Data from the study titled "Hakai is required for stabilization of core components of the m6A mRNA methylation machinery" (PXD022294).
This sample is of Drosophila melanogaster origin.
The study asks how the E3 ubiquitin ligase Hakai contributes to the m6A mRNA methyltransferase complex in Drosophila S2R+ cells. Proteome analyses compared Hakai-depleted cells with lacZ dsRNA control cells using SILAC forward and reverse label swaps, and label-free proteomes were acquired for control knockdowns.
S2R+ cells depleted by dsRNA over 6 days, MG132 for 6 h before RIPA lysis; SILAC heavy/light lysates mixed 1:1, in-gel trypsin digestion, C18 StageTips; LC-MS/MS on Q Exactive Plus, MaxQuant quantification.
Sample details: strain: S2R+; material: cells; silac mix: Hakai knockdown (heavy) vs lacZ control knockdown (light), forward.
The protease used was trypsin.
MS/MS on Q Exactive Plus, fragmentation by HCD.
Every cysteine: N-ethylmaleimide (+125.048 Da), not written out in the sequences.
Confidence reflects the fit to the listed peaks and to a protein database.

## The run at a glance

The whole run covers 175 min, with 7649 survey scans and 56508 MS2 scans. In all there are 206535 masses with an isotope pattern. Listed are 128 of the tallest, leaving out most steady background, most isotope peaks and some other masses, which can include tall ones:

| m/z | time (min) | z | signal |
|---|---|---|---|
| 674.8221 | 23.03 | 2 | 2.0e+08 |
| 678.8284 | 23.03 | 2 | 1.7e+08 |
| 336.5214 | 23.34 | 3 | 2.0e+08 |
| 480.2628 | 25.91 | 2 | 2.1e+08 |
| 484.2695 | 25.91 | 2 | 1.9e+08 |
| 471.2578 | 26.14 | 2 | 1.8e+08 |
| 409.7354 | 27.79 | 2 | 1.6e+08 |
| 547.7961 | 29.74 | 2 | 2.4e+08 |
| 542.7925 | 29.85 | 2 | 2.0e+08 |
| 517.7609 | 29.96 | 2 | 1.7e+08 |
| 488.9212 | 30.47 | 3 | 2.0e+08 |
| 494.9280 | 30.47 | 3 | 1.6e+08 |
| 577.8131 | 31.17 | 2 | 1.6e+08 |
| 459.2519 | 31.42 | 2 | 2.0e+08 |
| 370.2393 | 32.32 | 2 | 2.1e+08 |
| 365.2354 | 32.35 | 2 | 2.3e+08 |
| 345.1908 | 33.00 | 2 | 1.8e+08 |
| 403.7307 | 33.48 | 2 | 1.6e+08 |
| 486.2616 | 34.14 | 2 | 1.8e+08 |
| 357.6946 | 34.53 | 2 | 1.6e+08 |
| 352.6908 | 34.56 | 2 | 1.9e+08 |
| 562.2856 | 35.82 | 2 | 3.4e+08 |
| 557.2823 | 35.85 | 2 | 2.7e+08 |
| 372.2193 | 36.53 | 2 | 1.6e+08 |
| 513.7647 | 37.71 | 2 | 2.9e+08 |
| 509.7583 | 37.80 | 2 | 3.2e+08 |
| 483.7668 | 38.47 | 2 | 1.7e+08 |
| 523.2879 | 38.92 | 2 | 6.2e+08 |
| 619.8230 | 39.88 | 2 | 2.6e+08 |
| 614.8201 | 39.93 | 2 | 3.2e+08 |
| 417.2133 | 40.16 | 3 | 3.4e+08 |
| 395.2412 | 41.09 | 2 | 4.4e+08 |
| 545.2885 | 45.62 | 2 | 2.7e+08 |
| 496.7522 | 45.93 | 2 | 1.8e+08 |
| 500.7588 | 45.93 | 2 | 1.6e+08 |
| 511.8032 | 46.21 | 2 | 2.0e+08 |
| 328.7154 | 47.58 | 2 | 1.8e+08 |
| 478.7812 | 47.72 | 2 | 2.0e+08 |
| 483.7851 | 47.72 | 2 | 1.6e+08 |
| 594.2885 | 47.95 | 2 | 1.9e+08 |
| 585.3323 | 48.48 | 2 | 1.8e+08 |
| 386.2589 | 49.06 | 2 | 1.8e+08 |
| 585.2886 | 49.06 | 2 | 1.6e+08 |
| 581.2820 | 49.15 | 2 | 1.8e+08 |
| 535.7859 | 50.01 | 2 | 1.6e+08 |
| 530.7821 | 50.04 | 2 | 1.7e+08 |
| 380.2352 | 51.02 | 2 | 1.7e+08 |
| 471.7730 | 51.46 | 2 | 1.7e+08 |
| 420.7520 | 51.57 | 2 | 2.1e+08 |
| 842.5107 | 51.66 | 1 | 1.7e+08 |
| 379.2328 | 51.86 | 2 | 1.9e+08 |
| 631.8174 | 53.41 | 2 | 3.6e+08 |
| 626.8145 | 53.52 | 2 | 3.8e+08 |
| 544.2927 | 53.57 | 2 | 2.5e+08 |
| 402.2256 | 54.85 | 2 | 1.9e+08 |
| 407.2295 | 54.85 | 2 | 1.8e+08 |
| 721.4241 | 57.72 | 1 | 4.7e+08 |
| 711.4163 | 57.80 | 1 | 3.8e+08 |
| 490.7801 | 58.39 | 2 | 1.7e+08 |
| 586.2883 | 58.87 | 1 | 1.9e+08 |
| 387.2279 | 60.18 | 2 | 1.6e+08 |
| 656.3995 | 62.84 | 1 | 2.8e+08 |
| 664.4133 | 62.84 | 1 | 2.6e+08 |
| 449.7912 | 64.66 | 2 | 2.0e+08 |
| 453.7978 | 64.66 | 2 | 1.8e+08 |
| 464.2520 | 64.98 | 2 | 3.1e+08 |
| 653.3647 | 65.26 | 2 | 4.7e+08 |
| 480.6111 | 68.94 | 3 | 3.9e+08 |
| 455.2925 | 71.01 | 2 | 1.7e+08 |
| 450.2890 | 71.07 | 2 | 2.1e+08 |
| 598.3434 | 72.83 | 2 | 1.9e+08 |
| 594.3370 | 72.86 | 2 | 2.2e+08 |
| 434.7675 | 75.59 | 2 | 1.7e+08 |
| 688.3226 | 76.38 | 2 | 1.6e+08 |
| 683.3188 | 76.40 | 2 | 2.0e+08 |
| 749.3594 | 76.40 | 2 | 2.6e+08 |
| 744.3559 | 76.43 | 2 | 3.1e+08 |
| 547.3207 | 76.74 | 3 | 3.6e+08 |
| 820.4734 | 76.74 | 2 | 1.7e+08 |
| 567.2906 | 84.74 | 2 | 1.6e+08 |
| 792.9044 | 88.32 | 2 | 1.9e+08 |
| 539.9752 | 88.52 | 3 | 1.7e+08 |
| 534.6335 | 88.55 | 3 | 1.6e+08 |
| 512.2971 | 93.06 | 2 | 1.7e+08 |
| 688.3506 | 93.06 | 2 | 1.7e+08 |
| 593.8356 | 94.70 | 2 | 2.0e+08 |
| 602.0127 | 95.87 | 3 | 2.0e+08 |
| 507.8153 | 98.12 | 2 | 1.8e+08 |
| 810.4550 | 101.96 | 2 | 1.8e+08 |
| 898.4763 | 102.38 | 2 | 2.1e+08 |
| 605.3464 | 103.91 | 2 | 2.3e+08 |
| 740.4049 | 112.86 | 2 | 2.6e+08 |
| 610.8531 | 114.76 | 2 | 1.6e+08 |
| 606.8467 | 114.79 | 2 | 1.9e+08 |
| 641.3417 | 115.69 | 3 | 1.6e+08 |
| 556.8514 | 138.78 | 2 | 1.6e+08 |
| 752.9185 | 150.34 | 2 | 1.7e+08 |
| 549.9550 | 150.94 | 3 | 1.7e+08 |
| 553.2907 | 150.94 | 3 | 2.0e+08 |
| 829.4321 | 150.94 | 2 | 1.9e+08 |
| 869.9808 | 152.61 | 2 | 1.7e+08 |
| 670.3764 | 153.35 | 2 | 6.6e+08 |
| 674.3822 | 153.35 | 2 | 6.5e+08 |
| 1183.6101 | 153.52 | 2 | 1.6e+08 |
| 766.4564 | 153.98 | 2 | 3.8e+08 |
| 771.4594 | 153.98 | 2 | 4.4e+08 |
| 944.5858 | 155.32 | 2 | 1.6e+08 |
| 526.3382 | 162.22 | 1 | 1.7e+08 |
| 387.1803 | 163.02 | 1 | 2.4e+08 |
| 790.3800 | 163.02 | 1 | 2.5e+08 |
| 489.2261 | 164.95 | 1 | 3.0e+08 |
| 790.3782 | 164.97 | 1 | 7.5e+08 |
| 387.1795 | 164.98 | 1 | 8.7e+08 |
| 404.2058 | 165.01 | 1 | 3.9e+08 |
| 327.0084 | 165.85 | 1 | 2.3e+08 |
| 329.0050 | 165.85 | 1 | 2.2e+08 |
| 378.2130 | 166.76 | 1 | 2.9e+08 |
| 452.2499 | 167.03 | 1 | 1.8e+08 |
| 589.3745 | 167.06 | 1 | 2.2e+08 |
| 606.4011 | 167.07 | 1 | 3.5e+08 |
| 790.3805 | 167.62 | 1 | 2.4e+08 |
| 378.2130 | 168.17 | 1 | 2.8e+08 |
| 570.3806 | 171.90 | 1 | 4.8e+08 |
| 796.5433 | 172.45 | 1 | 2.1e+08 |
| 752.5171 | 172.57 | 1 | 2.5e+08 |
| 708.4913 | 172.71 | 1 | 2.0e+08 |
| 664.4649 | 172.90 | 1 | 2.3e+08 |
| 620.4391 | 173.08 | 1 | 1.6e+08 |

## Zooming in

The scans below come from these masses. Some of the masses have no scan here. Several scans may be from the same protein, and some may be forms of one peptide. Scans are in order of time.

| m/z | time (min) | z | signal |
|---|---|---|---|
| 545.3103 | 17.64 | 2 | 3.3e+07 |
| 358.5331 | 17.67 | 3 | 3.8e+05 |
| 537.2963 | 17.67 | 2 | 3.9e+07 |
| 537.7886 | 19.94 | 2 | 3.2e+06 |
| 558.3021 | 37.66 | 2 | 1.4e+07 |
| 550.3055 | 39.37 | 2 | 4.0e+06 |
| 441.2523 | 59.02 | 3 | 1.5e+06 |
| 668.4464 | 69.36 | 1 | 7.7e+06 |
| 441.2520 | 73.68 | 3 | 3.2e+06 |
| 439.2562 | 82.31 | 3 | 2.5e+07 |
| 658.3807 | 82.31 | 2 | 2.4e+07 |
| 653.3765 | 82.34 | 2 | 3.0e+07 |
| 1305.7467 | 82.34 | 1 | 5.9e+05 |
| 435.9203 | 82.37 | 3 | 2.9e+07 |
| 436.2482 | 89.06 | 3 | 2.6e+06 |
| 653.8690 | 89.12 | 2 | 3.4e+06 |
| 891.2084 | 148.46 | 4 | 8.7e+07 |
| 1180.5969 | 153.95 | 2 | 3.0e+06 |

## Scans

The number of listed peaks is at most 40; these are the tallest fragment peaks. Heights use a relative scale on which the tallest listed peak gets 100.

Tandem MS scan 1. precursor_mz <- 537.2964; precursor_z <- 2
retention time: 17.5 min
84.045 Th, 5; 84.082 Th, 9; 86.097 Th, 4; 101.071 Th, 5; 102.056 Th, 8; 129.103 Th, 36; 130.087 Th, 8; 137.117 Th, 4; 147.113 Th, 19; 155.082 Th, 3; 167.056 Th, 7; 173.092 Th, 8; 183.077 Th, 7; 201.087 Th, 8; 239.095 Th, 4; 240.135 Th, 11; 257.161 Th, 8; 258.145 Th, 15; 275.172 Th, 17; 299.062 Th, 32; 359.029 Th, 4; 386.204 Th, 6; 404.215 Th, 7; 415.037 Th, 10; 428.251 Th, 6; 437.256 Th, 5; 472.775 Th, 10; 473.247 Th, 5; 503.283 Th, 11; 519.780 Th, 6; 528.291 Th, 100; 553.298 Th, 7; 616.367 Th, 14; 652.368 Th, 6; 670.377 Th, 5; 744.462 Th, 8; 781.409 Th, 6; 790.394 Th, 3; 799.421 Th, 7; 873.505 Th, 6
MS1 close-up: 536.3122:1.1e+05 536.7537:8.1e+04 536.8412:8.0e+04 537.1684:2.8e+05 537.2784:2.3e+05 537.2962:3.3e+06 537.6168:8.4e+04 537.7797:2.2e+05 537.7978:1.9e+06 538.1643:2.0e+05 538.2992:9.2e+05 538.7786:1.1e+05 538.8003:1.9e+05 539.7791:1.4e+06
Labelled peaks: 84.05 imm E-H2O; 84.08 imm K-NH3; 86.10 imm L/I; 101.07 imm Q; 102.06 a1; 129.10 y1-H2O; 130.09 y1-NH3; 147.11 y1; 173.09 a2; 183.08 b2-H2O; 201.09 b2; 257.16 y2-H2O; 258.15 y2-NH3; 275.17 y2; 386.20 y3-H2O; 404.22 y3; 428.25 y7-H2O^2+; 437.26 y7^2+; 472.78 y8^2+; 503.28 y4; 528.29 parent-H2O^2+; 553.30 b5-H2O; 616.37 y5; 652.37 b6-H2O; 670.38 b6; 744.46 y6; 781.41 b7-H2O; 799.42 b7; 873.51 y7
First choice: EAEKLVEQK
Reliability: 99%
From: T-complex protein 1 subunit beta (CCT2, Q9W392)

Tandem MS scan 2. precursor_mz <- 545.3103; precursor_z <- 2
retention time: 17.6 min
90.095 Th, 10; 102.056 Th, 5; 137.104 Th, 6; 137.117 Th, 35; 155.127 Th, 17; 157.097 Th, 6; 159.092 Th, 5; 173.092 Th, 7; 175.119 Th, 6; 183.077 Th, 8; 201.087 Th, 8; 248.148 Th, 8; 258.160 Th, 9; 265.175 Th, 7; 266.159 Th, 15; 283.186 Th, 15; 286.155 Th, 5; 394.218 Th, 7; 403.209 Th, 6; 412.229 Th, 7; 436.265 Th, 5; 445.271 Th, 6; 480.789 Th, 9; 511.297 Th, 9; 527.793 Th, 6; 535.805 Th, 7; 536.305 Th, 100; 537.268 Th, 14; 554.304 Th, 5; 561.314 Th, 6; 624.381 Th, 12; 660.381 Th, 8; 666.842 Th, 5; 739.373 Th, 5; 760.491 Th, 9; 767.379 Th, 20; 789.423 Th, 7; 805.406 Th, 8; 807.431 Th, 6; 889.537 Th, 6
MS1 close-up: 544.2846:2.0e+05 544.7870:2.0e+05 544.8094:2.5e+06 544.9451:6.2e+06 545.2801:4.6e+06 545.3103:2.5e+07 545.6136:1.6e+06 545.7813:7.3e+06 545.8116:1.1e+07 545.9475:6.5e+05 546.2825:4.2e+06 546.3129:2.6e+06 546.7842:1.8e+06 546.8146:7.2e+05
Against scan 1, the neutral mass is about 16.03 Da heavier. Recurring here: that scan's b2. Moved by the same mass, divided by the ion's charge: scan 1's y6 to 760.49, y7 to 889.54, y7^2+ to 445.27, y8^2+ to 480.79.
Labelled peaks: 102.06 a1; 137.12 y1-H2O; 155.13 y1; 173.09 a2; 183.08 b2-H2O; 201.09 b2; 265.18 y2-H2O; 266.16 y2-NH3; 283.19 y2; 394.22 y3-H2O; 412.23 y3; 436.27 y7-H2O^2+; 445.27 y7^2+; 480.79 y8^2+; 511.30 y4; 536.31 parent-H2O^2+; 561.31 b5-H2O; 624.38 y5; 660.38 b6-H2O; 760.49 y6; 789.42 b7-H2O; 807.43 b7; 889.54 y7
First choice: EAEK(+8.01)LVEQK(+8.01)
Reliability: 99%
From: T-complex protein 1 subunit beta (CCT2, Q9W392)

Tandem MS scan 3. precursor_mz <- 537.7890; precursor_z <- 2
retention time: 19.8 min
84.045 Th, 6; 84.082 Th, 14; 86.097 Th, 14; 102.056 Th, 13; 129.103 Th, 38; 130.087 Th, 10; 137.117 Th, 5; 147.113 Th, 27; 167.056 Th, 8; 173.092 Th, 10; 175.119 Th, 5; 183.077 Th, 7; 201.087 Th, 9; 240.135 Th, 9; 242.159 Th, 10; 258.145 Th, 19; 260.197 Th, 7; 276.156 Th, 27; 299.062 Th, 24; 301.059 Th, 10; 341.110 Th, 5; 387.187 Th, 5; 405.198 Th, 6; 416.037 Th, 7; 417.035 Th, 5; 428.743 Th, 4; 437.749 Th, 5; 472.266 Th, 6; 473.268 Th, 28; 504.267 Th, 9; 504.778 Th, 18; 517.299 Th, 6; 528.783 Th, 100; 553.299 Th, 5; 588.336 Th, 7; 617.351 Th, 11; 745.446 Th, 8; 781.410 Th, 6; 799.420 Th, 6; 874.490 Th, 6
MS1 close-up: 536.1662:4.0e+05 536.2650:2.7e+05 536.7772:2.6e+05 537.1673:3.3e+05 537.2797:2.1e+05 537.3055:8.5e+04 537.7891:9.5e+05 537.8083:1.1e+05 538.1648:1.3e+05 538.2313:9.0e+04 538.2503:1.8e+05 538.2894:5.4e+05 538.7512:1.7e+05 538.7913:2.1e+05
Against scan 1, this peptide measures about 0.99 Da heavier. Recurring here: scan 1's b2, b7 and y1. Shifted by that mass: scan 1's y2 to 276.16, y3 to 405.20, y4 to 504.27, y5 to 617.35, y6 to 745.45.
Labelled peaks: 84.05 imm E-H2O; 84.08 imm K-NH3; 86.10 imm L/I; 102.06 a1; 129.10 y1-H2O; 130.09 y1-NH3; 147.11 y1; 173.09 a2; 183.08 b2-H2O; 201.09 b2; 258.15 y2-H2O; 276.16 y2; 387.19 y3-H2O; 405.20 y3; 428.74 y7-H2O^2+; 437.75 y7^2+; 473.27 y8^2+; 504.27 y4; 528.78 parent-H2O^2+; 553.30 b5-H2O; 617.35 y5; 745.45 y6; 781.41 b7-H2O; 799.42 b7; 874.49 y7
First choice: EAEKLVEQ(+0.98)K
Reliability: 99%
From: T-complex protein 1 subunit beta (CCT2, Q9W392)

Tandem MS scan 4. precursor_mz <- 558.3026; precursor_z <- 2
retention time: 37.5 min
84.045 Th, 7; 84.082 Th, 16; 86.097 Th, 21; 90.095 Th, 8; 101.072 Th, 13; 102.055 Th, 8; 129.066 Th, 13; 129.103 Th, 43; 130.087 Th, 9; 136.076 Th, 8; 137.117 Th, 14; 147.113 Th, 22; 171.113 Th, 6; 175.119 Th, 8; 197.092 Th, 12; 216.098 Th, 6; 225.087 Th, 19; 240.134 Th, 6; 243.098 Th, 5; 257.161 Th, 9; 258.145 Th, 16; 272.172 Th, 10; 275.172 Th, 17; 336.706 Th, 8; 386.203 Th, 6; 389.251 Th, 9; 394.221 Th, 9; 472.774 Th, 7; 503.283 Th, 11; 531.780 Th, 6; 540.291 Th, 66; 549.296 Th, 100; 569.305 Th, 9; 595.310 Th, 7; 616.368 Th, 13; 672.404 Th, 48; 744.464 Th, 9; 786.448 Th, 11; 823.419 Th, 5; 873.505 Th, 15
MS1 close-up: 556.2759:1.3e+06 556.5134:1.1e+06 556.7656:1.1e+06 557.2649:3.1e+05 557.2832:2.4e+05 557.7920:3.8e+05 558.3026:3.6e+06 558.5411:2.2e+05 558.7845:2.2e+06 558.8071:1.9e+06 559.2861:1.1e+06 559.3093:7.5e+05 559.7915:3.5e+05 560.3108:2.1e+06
Against scan 1, this peptide measures about 42.01 Da heavier. The peaks in common include scan 1's y1, y2, y4, y5, y6, y7 and y8^2+. Shifted by that mass: scan 1's b2 to 243.10.
Labelled peaks: 84.05 imm E-H2O; 84.08 imm K-NH3; 86.10 imm L/I; 101.07 imm Q; 102.06 imm E; 129.10 y1-H2O; 130.09 y1-NH3; 147.11 y1; 225.09 b2-H2O; 243.10 b2; 257.16 y2-H2O; 258.15 y2-NH3; 275.17 y2; 386.20 y3-H2O; 472.77 y8^2+; 503.28 y4; 549.30 parent-H2O^2+; 595.31 b5-H2O; 616.37 y5; 744.46 y6; 823.42 b7-H2O; 873.51 y7
First choice: (+42.01)-EAEKLVEQK
Reliability: 85%
Competing matches: something unlisted (confidence 15%)
From: T-complex protein 1 subunit beta (CCT2, Q9W392)

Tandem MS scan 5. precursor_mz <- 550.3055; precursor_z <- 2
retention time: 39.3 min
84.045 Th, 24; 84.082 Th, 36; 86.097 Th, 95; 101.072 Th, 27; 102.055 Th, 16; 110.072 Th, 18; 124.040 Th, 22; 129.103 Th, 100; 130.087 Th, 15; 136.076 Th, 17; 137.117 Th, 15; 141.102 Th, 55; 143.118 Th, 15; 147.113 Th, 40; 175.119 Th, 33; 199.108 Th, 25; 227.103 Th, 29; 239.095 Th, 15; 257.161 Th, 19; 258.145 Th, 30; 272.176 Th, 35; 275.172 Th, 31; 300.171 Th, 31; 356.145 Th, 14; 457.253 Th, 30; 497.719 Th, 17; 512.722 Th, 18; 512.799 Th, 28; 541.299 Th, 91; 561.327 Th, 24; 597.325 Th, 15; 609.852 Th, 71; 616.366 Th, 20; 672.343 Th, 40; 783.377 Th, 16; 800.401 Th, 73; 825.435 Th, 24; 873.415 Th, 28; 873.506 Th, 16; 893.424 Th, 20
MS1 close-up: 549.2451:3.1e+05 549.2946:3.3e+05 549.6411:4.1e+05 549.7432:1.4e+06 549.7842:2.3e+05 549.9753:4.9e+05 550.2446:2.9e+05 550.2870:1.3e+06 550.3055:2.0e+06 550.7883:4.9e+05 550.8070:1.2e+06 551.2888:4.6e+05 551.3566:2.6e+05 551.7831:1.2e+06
Relative to scan 1, the neutral mass is about 26.02 Da heavier. The peaks in common include scan 1's y1, y2, y5 and y7. Moved by the same mass: that scan's b2 to 227.10, b7 to 825.44.
Labelled peaks: 84.05 imm E-H2O; 84.08 imm K-NH3; 86.10 imm L/I; 101.07 imm Q; 102.06 imm E; 129.10 y1-H2O; 130.09 y1-NH3; 147.11 y1; 199.11 a2; 227.10 b2; 257.16 y2-H2O; 258.15 y2-NH3; 275.17 y2; 300.17 y5-NH3^2+; 356.15 b3; 541.30 parent-H2O^2+; 597.33 b5; 616.37 y5; 825.44 b7; 873.51 y7
First choice: (+26.02)-EAEKLVEQK
Reliability: 85%
Competing matches: something unlisted (confidence 15%)
From: T-complex protein 1 subunit beta (CCT2, Q9W392)

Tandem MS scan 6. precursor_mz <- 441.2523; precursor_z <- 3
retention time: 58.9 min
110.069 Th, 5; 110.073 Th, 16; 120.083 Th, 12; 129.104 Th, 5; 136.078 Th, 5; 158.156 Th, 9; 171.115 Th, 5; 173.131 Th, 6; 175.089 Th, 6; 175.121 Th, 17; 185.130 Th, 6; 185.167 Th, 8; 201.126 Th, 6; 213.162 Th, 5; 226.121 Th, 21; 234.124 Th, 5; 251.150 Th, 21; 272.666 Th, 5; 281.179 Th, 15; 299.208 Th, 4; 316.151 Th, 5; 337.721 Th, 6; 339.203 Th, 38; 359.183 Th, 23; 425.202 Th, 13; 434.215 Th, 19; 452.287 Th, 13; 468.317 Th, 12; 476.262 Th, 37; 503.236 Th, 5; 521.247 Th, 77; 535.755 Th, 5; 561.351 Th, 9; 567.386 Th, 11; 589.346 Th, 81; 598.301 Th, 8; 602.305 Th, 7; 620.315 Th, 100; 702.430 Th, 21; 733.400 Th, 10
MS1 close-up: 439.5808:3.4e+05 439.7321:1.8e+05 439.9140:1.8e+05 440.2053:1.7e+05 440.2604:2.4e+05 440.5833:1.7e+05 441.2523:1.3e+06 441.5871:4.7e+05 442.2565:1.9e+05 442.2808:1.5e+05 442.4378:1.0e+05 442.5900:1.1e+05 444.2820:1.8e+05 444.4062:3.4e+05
Labelled peaks: 110.07 imm H; 175.12 y1; 185.17 internal IV-CO; 213.16 internal IV; 226.12 internal PQ; 251.15 b2; 339.20 internal PQI; 359.18 y2-H2O; 434.22 y3; 452.29 internal PQII; 476.26 b4; 503.24 y4-H2O; 521.25 y4; 561.35 a5; 589.35 b5; 602.31 y5-H2O; 620.32 y5; 702.43 b6; 733.40 y6
First choice: LHPQIIVSGW(+15.99)R
Reliability: 75%
Competing matches: something unlisted (confidence 25%)
From: T-complex protein 1 subunit beta (CCT2, Q9W392), if the peptide is right

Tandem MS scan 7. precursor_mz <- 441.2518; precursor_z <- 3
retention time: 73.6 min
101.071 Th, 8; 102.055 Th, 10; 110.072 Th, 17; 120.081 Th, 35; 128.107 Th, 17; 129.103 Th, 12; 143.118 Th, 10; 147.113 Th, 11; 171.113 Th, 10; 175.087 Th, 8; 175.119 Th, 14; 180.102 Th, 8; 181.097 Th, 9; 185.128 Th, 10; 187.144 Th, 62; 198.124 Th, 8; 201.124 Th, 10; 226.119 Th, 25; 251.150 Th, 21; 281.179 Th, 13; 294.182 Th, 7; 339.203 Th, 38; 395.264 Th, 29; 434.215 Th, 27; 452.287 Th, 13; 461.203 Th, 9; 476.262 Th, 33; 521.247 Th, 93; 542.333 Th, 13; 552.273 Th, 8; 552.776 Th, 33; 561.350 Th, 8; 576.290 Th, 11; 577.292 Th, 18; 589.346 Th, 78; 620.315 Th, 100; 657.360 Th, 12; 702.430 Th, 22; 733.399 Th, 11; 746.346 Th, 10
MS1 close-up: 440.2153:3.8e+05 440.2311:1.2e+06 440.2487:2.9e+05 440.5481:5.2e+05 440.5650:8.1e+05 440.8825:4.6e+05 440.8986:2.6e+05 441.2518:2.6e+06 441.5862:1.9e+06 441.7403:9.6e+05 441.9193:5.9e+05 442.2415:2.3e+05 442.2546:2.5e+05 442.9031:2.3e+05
Labelled peaks: 101.07 imm Q; 110.07 imm H; 175.12 y1; 198.12 internal PQ-CO; 226.12 internal PQ; 251.15 b2; 339.20 internal PQI; 434.22 y3; 452.29 internal PQII; 476.26 b4; 521.25 y4; 561.35 a5; 589.35 b5; 620.32 y5; 702.43 b6; 733.40 y6
First choice: LHPQIIVSGW(+15.99)R
Reliability: 75%
Competing matches: something unlisted (confidence 25%)
From: T-complex protein 1 subunit beta (CCT2, Q9W392), if the peptide is right

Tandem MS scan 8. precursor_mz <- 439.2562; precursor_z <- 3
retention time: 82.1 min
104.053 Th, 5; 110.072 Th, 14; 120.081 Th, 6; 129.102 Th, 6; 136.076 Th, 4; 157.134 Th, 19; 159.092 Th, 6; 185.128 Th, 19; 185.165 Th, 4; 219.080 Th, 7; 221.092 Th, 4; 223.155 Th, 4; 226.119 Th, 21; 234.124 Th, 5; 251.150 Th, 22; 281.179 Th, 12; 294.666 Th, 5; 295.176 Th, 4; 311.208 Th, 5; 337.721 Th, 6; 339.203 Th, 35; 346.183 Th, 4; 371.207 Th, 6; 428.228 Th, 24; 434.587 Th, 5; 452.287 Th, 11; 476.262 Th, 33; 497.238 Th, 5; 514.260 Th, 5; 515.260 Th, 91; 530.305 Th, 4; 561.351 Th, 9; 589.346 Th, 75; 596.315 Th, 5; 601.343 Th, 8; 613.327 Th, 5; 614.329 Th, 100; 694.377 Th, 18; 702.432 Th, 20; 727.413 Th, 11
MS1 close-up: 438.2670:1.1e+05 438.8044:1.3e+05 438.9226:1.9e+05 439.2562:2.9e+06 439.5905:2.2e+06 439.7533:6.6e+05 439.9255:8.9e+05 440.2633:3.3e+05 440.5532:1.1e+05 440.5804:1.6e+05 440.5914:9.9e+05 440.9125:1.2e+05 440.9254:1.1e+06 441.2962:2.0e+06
Labelled peaks: 110.07 imm H; 159.09 imm W; 185.13 y1; 223.16 a2; 226.12 internal PQ; 251.15 b2; 295.18 b5^2+; 339.20 internal PQI; 371.21 y2; 428.23 y3; 452.29 internal PQII; 476.26 b4; 515.26 y4; 561.35 a5; 589.35 b5; 596.32 y5-H2O; 614.33 y5; 702.43 b6; 727.41 y6
First choice: LHPQIIVSGWR(+10.01)
Reliability: 99%
From: T-complex protein 1 subunit beta (CCT2, Q9W392)

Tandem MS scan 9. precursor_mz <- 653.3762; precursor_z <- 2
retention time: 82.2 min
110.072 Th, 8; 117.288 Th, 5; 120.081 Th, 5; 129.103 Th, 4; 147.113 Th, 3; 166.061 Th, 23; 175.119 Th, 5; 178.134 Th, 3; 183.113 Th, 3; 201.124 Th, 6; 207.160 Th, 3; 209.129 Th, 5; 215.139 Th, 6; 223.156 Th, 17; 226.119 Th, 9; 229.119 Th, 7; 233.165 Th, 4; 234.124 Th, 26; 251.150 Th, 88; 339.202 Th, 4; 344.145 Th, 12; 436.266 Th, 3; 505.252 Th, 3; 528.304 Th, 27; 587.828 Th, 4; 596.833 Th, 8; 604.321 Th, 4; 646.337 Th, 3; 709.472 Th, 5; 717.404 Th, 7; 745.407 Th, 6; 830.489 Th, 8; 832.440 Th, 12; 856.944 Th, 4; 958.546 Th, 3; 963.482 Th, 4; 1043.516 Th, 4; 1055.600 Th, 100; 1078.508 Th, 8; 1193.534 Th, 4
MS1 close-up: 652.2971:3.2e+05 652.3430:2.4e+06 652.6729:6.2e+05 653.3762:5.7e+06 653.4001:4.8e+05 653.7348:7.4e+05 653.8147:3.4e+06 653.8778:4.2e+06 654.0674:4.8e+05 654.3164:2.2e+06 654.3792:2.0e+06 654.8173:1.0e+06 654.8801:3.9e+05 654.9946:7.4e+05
Compared with scan 8, the neutral mass is about 10.01 Da lighter. Shared peaks include scan 8's b2. Shifted by that mass: scan 8's y1 to 175.12, y4 to 505.25, y5 to 604.32, y6 to 717.40.
Labelled peaks: 110.07 imm H; 175.12 y1; 223.16 a2; 226.12 internal PQ; 251.15 b2; 339.20 internal PQI; 505.25 y4; 528.30 y9^2+; 587.83 y10-H2O^2+; 596.83 y10^2+; 604.32 y5; 717.40 y6; 830.49 y7; 958.55 y8; 1055.60 y9
First choice: LHPQIIVSGWR
Reliability: 99%
From: T-complex protein 1 subunit beta (CCT2, Q9W392)
Probably co-isolated: LDDMSADLAEVK/2 at m/z 653.82, with 147.11 y1; 229.12 b2; 344.15 b3; 745.41 y7; 832.44 y8; 963.48 y9; 1078.51 y10; 1193.53 y11

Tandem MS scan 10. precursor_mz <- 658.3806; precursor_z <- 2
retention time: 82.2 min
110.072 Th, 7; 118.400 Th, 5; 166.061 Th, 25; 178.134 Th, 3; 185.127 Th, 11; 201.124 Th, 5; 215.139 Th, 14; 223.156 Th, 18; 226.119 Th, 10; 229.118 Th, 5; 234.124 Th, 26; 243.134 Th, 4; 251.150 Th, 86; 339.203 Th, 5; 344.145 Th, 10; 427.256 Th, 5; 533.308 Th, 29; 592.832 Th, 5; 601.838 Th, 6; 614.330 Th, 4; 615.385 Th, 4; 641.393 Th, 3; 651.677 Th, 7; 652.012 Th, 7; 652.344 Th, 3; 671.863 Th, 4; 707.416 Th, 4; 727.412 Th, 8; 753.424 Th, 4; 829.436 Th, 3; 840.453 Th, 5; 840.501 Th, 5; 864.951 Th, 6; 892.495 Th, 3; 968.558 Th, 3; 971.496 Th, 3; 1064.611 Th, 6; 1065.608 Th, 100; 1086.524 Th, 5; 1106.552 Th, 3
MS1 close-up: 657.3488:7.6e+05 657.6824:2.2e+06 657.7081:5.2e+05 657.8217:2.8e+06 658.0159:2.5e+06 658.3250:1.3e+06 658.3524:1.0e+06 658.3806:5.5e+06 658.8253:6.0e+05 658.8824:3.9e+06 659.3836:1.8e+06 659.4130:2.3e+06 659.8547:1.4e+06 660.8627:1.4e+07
The same neutral mass as scan 8, at another charge and at about the same time. The peaks in common include that scan's b2, y1, y5 and y6.
Labelled peaks: 110.07 imm H; 185.13 y1; 223.16 a2; 226.12 internal PQ; 251.15 b2; 339.20 internal PQI; 533.31 y9^2+; 592.83 y10-H2O^2+; 601.84 y10^2+; 614.33 y5; 727.41 y6; 840.50 y7; 968.56 y8; 1065.61 y9
First choice: LHPQIIVSGWR(+10.01)
Reliability: 99%
From: T-complex protein 1 subunit beta (CCT2, Q9W392)

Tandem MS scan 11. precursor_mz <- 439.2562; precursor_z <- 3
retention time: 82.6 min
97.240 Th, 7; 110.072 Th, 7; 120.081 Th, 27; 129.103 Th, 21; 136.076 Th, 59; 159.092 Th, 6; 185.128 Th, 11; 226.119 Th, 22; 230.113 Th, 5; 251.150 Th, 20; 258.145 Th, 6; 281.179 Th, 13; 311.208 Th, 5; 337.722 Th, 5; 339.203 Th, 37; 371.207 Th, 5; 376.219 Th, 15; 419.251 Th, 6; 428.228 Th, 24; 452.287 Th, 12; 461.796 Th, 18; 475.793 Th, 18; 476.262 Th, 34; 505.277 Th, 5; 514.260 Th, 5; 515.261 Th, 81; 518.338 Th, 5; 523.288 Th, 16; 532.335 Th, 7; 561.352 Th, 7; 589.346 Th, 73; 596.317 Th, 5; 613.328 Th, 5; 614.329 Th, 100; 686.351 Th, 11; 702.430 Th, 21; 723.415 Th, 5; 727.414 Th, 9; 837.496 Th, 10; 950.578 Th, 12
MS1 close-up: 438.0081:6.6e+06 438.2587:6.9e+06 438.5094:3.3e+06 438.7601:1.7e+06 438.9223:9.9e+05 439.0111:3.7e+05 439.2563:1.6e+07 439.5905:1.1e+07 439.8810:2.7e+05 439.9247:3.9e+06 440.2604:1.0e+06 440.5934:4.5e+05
Same precursor as scan 8 and at about the same time. Shared peaks include scan 8's b5, b6, y1, y2, y3, y4, y5 and y6.
Labelled peaks: 110.07 imm H; 159.09 imm W; 185.13 y1; 226.12 internal PQ; 251.15 b2; 339.20 internal PQI; 371.21 y2; 428.23 y3; 452.29 internal PQII; 476.26 b4; 515.26 y4; 561.35 a5; 589.35 b5; 596.32 y5-H2O; 614.33 y5; 702.43 b6; 727.41 y6
First choice: LHPQIIVSGWR(+10.01)
Reliability: 99%
From: T-complex protein 1 subunit beta (CCT2, Q9W392)

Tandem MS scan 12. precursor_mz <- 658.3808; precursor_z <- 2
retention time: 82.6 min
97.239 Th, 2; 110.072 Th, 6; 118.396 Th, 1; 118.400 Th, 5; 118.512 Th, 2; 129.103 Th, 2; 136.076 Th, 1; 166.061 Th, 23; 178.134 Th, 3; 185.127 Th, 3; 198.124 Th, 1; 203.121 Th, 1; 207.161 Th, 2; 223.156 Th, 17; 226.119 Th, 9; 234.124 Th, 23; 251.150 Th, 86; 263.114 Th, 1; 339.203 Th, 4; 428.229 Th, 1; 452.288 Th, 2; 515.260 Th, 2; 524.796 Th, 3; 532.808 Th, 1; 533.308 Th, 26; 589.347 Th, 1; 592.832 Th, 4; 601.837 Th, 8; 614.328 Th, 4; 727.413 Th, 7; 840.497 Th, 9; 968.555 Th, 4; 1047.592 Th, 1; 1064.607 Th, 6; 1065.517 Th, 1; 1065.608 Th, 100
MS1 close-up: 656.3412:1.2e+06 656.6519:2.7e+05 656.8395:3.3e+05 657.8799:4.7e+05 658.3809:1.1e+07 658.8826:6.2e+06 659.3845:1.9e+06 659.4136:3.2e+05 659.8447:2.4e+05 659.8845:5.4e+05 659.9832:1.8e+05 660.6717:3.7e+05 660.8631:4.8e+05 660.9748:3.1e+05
The same neutral mass as scan 8, in a different charge state and at about the same time. The peaks in common include scan 8's b2, b5, y1, y3, y4, y5 and y6.
Labelled peaks: 110.07 imm H; 185.13 y1; 198.12 internal PQ-CO; 223.16 a2; 226.12 internal PQ; 251.15 b2; 339.20 internal PQI; 428.23 y3; 452.29 internal PQII; 515.26 y4; 524.80 y9-NH3^2+; 533.31 y9^2+; 589.35 b5; 592.83 y10-H2O^2+; 601.84 y10^2+; 614.33 y5; 727.41 y6; 840.50 y7; 968.56 y8; 1047.59 y9-H2O; 1065.61 y9
First choice: LHPQIIVSGWR(+10.01)
Reliability: 99%
From: T-complex protein 1 subunit beta (CCT2, Q9W392)

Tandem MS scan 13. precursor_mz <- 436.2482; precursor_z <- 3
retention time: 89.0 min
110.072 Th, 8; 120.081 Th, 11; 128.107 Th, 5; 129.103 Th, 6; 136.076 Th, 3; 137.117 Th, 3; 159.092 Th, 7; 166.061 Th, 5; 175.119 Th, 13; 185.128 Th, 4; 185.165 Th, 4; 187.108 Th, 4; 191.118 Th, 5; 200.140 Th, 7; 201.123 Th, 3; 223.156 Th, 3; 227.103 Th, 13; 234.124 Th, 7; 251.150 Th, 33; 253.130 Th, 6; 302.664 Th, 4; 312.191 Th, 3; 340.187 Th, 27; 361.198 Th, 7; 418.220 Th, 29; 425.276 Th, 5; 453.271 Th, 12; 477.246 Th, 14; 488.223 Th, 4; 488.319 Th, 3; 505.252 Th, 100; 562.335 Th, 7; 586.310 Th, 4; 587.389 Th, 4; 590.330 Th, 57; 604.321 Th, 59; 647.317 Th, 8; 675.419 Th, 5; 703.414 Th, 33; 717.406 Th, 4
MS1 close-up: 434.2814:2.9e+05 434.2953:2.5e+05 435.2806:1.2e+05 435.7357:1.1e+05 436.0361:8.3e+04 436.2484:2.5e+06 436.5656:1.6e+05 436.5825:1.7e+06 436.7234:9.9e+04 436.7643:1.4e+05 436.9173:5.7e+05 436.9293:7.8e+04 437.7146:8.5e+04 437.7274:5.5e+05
Relative to scan 9, this peptide measures about 0.98 Da heavier. Recurring here: scan 9's b2, y1, y4, y5 and y6.
Labelled peaks: 110.07 imm H; 159.09 imm W; 175.12 y1; 187.11 internal VS; 223.16 a2; 227.10 internal PQ(+0.98); 251.15 b2; 253.13 y4^2+; 302.66 y5^2+; 340.19 internal PQ(+0.98)I; 361.20 y2; 418.22 y3; 453.27 internal PQ(+0.98)II; 477.25 b4; 488.22 y4-NH3; 505.25 y4; 562.34 a5; 586.31 y5-H2O; 590.33 b5; 604.32 y5; 675.42 a6; 703.41 b6; 717.41 y6
First choice: LHPQ(+0.98)IIVSGWR
Reliability: 98%
From: T-complex protein 1 subunit beta (CCT2, Q9W392)

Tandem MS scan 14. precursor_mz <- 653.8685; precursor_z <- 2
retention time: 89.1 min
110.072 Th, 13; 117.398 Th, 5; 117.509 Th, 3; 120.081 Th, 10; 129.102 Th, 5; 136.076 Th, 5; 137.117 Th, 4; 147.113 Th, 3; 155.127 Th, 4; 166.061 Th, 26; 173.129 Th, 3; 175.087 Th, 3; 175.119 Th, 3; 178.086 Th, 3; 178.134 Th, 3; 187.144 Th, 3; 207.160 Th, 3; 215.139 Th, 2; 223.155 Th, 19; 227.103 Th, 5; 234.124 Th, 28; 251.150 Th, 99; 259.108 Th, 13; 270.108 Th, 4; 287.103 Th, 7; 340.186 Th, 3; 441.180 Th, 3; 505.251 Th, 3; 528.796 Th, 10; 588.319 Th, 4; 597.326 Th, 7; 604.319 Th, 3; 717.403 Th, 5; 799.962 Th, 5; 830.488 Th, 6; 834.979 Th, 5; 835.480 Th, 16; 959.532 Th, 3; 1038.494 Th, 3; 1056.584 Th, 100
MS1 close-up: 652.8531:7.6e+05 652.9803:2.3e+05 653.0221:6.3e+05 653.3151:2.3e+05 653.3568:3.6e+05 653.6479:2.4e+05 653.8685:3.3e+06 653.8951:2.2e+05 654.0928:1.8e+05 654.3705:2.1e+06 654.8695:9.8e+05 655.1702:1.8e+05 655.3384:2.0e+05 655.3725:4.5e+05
The same neutral mass as scan 13, in a different charge state and at about the same time. The peaks in common include scan 13's b2, y1, y4, y5 and y6.
Labelled peaks: 110.07 imm H; 175.12 y1; 223.16 a2; 227.10 internal PQ(+0.98); 251.15 b2; 340.19 internal PQ(+0.98)I; 505.25 y4; 528.80 y9^2+; 588.32 y10-H2O^2+; 597.33 y10^2+; 604.32 y5; 717.40 y6; 830.49 y7; 959.53 y8; 1056.58 y9
First choice: LHPQ(+0.98)IIVSGWR
Reliability: 99%
From: T-complex protein 1 subunit beta (CCT2, Q9W392)

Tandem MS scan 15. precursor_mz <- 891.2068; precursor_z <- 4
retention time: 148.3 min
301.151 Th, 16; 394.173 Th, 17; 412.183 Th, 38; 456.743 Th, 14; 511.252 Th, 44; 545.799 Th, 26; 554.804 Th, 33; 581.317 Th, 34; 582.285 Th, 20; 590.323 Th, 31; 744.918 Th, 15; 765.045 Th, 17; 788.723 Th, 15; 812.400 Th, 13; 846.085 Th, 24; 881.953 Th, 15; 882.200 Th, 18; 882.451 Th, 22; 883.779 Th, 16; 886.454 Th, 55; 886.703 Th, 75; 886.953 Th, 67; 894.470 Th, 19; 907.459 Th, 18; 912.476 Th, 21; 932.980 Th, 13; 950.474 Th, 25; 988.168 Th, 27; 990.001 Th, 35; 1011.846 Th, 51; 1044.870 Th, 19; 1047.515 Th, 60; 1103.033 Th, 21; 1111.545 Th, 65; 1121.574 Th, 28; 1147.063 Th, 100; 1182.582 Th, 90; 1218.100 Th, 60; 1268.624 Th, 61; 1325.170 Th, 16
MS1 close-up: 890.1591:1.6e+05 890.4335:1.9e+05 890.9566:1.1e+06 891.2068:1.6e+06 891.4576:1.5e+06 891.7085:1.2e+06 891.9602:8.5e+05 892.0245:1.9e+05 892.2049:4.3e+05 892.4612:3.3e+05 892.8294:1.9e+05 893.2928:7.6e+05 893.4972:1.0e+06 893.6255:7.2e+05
Labelled peaks: 301.15 b3; 412.18 b4-NH3; 511.25 b5-NH3; 582.29 b6-NH3; 744.92 y12^2+; 765.05 y20^3+; 788.72 y21^3+; 812.40 y22^3+; 846.09 y23^3+; 883.78 y24^3+; 886.45 parent-H2O^4+; 886.70 parent-NH3^4+; 886.95 parent-NH3^4+ isotope; 894.47 b9-H2O; 907.46 y25^3+; 912.48 b9; 932.98 y16^2+; 950.47 y26^3+; 988.17 y27^3+; 990.00 y17^2+; 1011.85 y28^3+; 1044.87 y29^3+; 1047.52 y18^2+; 1103.03 y19-NH3^2+; 1111.55 y19^2+; 1147.06 y20^2+; 1182.58 y21^2+; 1218.10 y22^2+; 1268.62 y23^2+; 1325.17 y24^2+
First choice: QATQVALEALTAAAQDNSSSDEKFRNDLLNIAR picked at isotope +1
Reliability: 99%
From: T-complex protein 1 subunit beta (CCT2, Q9W392)

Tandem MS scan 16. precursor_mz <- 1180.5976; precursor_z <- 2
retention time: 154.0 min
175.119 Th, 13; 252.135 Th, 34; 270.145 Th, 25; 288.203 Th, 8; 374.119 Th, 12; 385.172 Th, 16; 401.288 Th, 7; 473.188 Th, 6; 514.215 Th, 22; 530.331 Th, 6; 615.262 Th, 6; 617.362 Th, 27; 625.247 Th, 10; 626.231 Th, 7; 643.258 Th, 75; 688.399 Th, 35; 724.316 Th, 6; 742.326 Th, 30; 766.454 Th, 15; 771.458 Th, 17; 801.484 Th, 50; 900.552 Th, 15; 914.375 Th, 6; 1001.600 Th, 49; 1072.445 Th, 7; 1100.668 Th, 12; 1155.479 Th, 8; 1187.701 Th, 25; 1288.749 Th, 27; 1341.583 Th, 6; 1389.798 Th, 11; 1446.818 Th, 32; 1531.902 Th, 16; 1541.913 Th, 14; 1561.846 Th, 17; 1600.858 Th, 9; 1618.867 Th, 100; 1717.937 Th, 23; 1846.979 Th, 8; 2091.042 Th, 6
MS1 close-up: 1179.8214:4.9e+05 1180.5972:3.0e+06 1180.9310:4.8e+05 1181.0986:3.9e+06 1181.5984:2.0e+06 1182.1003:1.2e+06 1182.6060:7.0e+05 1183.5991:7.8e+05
Labelled peaks: 175.12 y1; 252.14 b2-H2O; 270.15 b2; 288.20 y2; 374.12 internal DEE; 385.17 b3; 401.29 y3; 473.19 internal DEEV; 514.22 b4; 530.33 y4; 615.26 a5; 617.36 y5; 625.25 b5-H2O; 626.23 b5-NH3; 643.26 b5; 688.40 y6; 724.32 b6-H2O; 742.33 b6; 801.48 y7; 900.55 y8; 914.38 b8; 1001.60 y9; 1072.45 b10; 1100.67 y10; 1155.48 b11-H2O; 1187.70 y11; 1288.75 y12; 1341.58 b13-H2O; 1389.80 y13; 1446.82 y14; 1561.85 y15; 1600.86 y16-H2O; 1618.87 y16; 1717.94 y17; 1846.98 y18; 2091.04 y20
First choice: (+42.01)-VQDEEVGDGTTSVTVLASELLR
Reliability: 80%
Competing matches: something unlisted (confidence 20%)
From: T-complex protein 1 subunit beta (CCT2, Q9W392), if the peptide is right

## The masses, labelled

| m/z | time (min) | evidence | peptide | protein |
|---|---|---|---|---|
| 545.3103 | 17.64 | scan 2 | EAEK(+8.01)LVEQK(+8.01) | CCT2 |
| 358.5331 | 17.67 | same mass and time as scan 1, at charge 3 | EAEKLVEQK | CCT2 |
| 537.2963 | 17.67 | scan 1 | EAEKLVEQK | CCT2 |
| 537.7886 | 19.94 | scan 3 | EAEKLVEQ(+0.98)K | CCT2 |
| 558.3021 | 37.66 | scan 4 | (+42.01)-EAEKLVEQK | CCT2 |
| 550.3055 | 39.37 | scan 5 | (+26.02)-EAEKLVEQK | CCT2 |
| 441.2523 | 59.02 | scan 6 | LHPQIIVSGW(+15.99)R (uncertain) | CCT2, if the peptide is right |
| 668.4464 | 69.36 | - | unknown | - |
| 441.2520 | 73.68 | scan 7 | LHPQIIVSGW(+15.99)R (uncertain) | CCT2, if the peptide is right |
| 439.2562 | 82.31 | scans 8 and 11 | LHPQIIVSGWR(+10.01) | CCT2 |
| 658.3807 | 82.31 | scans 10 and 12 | LHPQIIVSGWR(+10.01) | CCT2 |
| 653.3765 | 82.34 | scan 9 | LHPQIIVSGWR | CCT2 |
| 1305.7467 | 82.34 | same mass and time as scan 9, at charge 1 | LHPQIIVSGWR | CCT2 |
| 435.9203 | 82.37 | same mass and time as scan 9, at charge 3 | LHPQIIVSGWR | CCT2 |
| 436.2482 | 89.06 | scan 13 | LHPQ(+0.98)IIVSGWR | CCT2 |
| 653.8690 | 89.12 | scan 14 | LHPQ(+0.98)IIVSGWR | CCT2 |
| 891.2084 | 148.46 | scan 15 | QATQVALEALTAAAQDNSSSDEKFRNDLLNIAR picked at isotope +1 | CCT2 |
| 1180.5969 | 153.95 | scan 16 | (+42.01)-VQDEEVGDGTTSVTVLASELLR (uncertain) | CCT2, if the peptide is right |

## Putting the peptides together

- Scans 1, 2, 3, 4, 5, 8, 9, 10, 11, 12, 13, 14 and 15: 3 peptides of T-complex protein 1 subunit beta (CCT2, Q9W392). These scans cover residues 112-164 of its 535 residues. Scans 6, 7 and 16 may belong here too.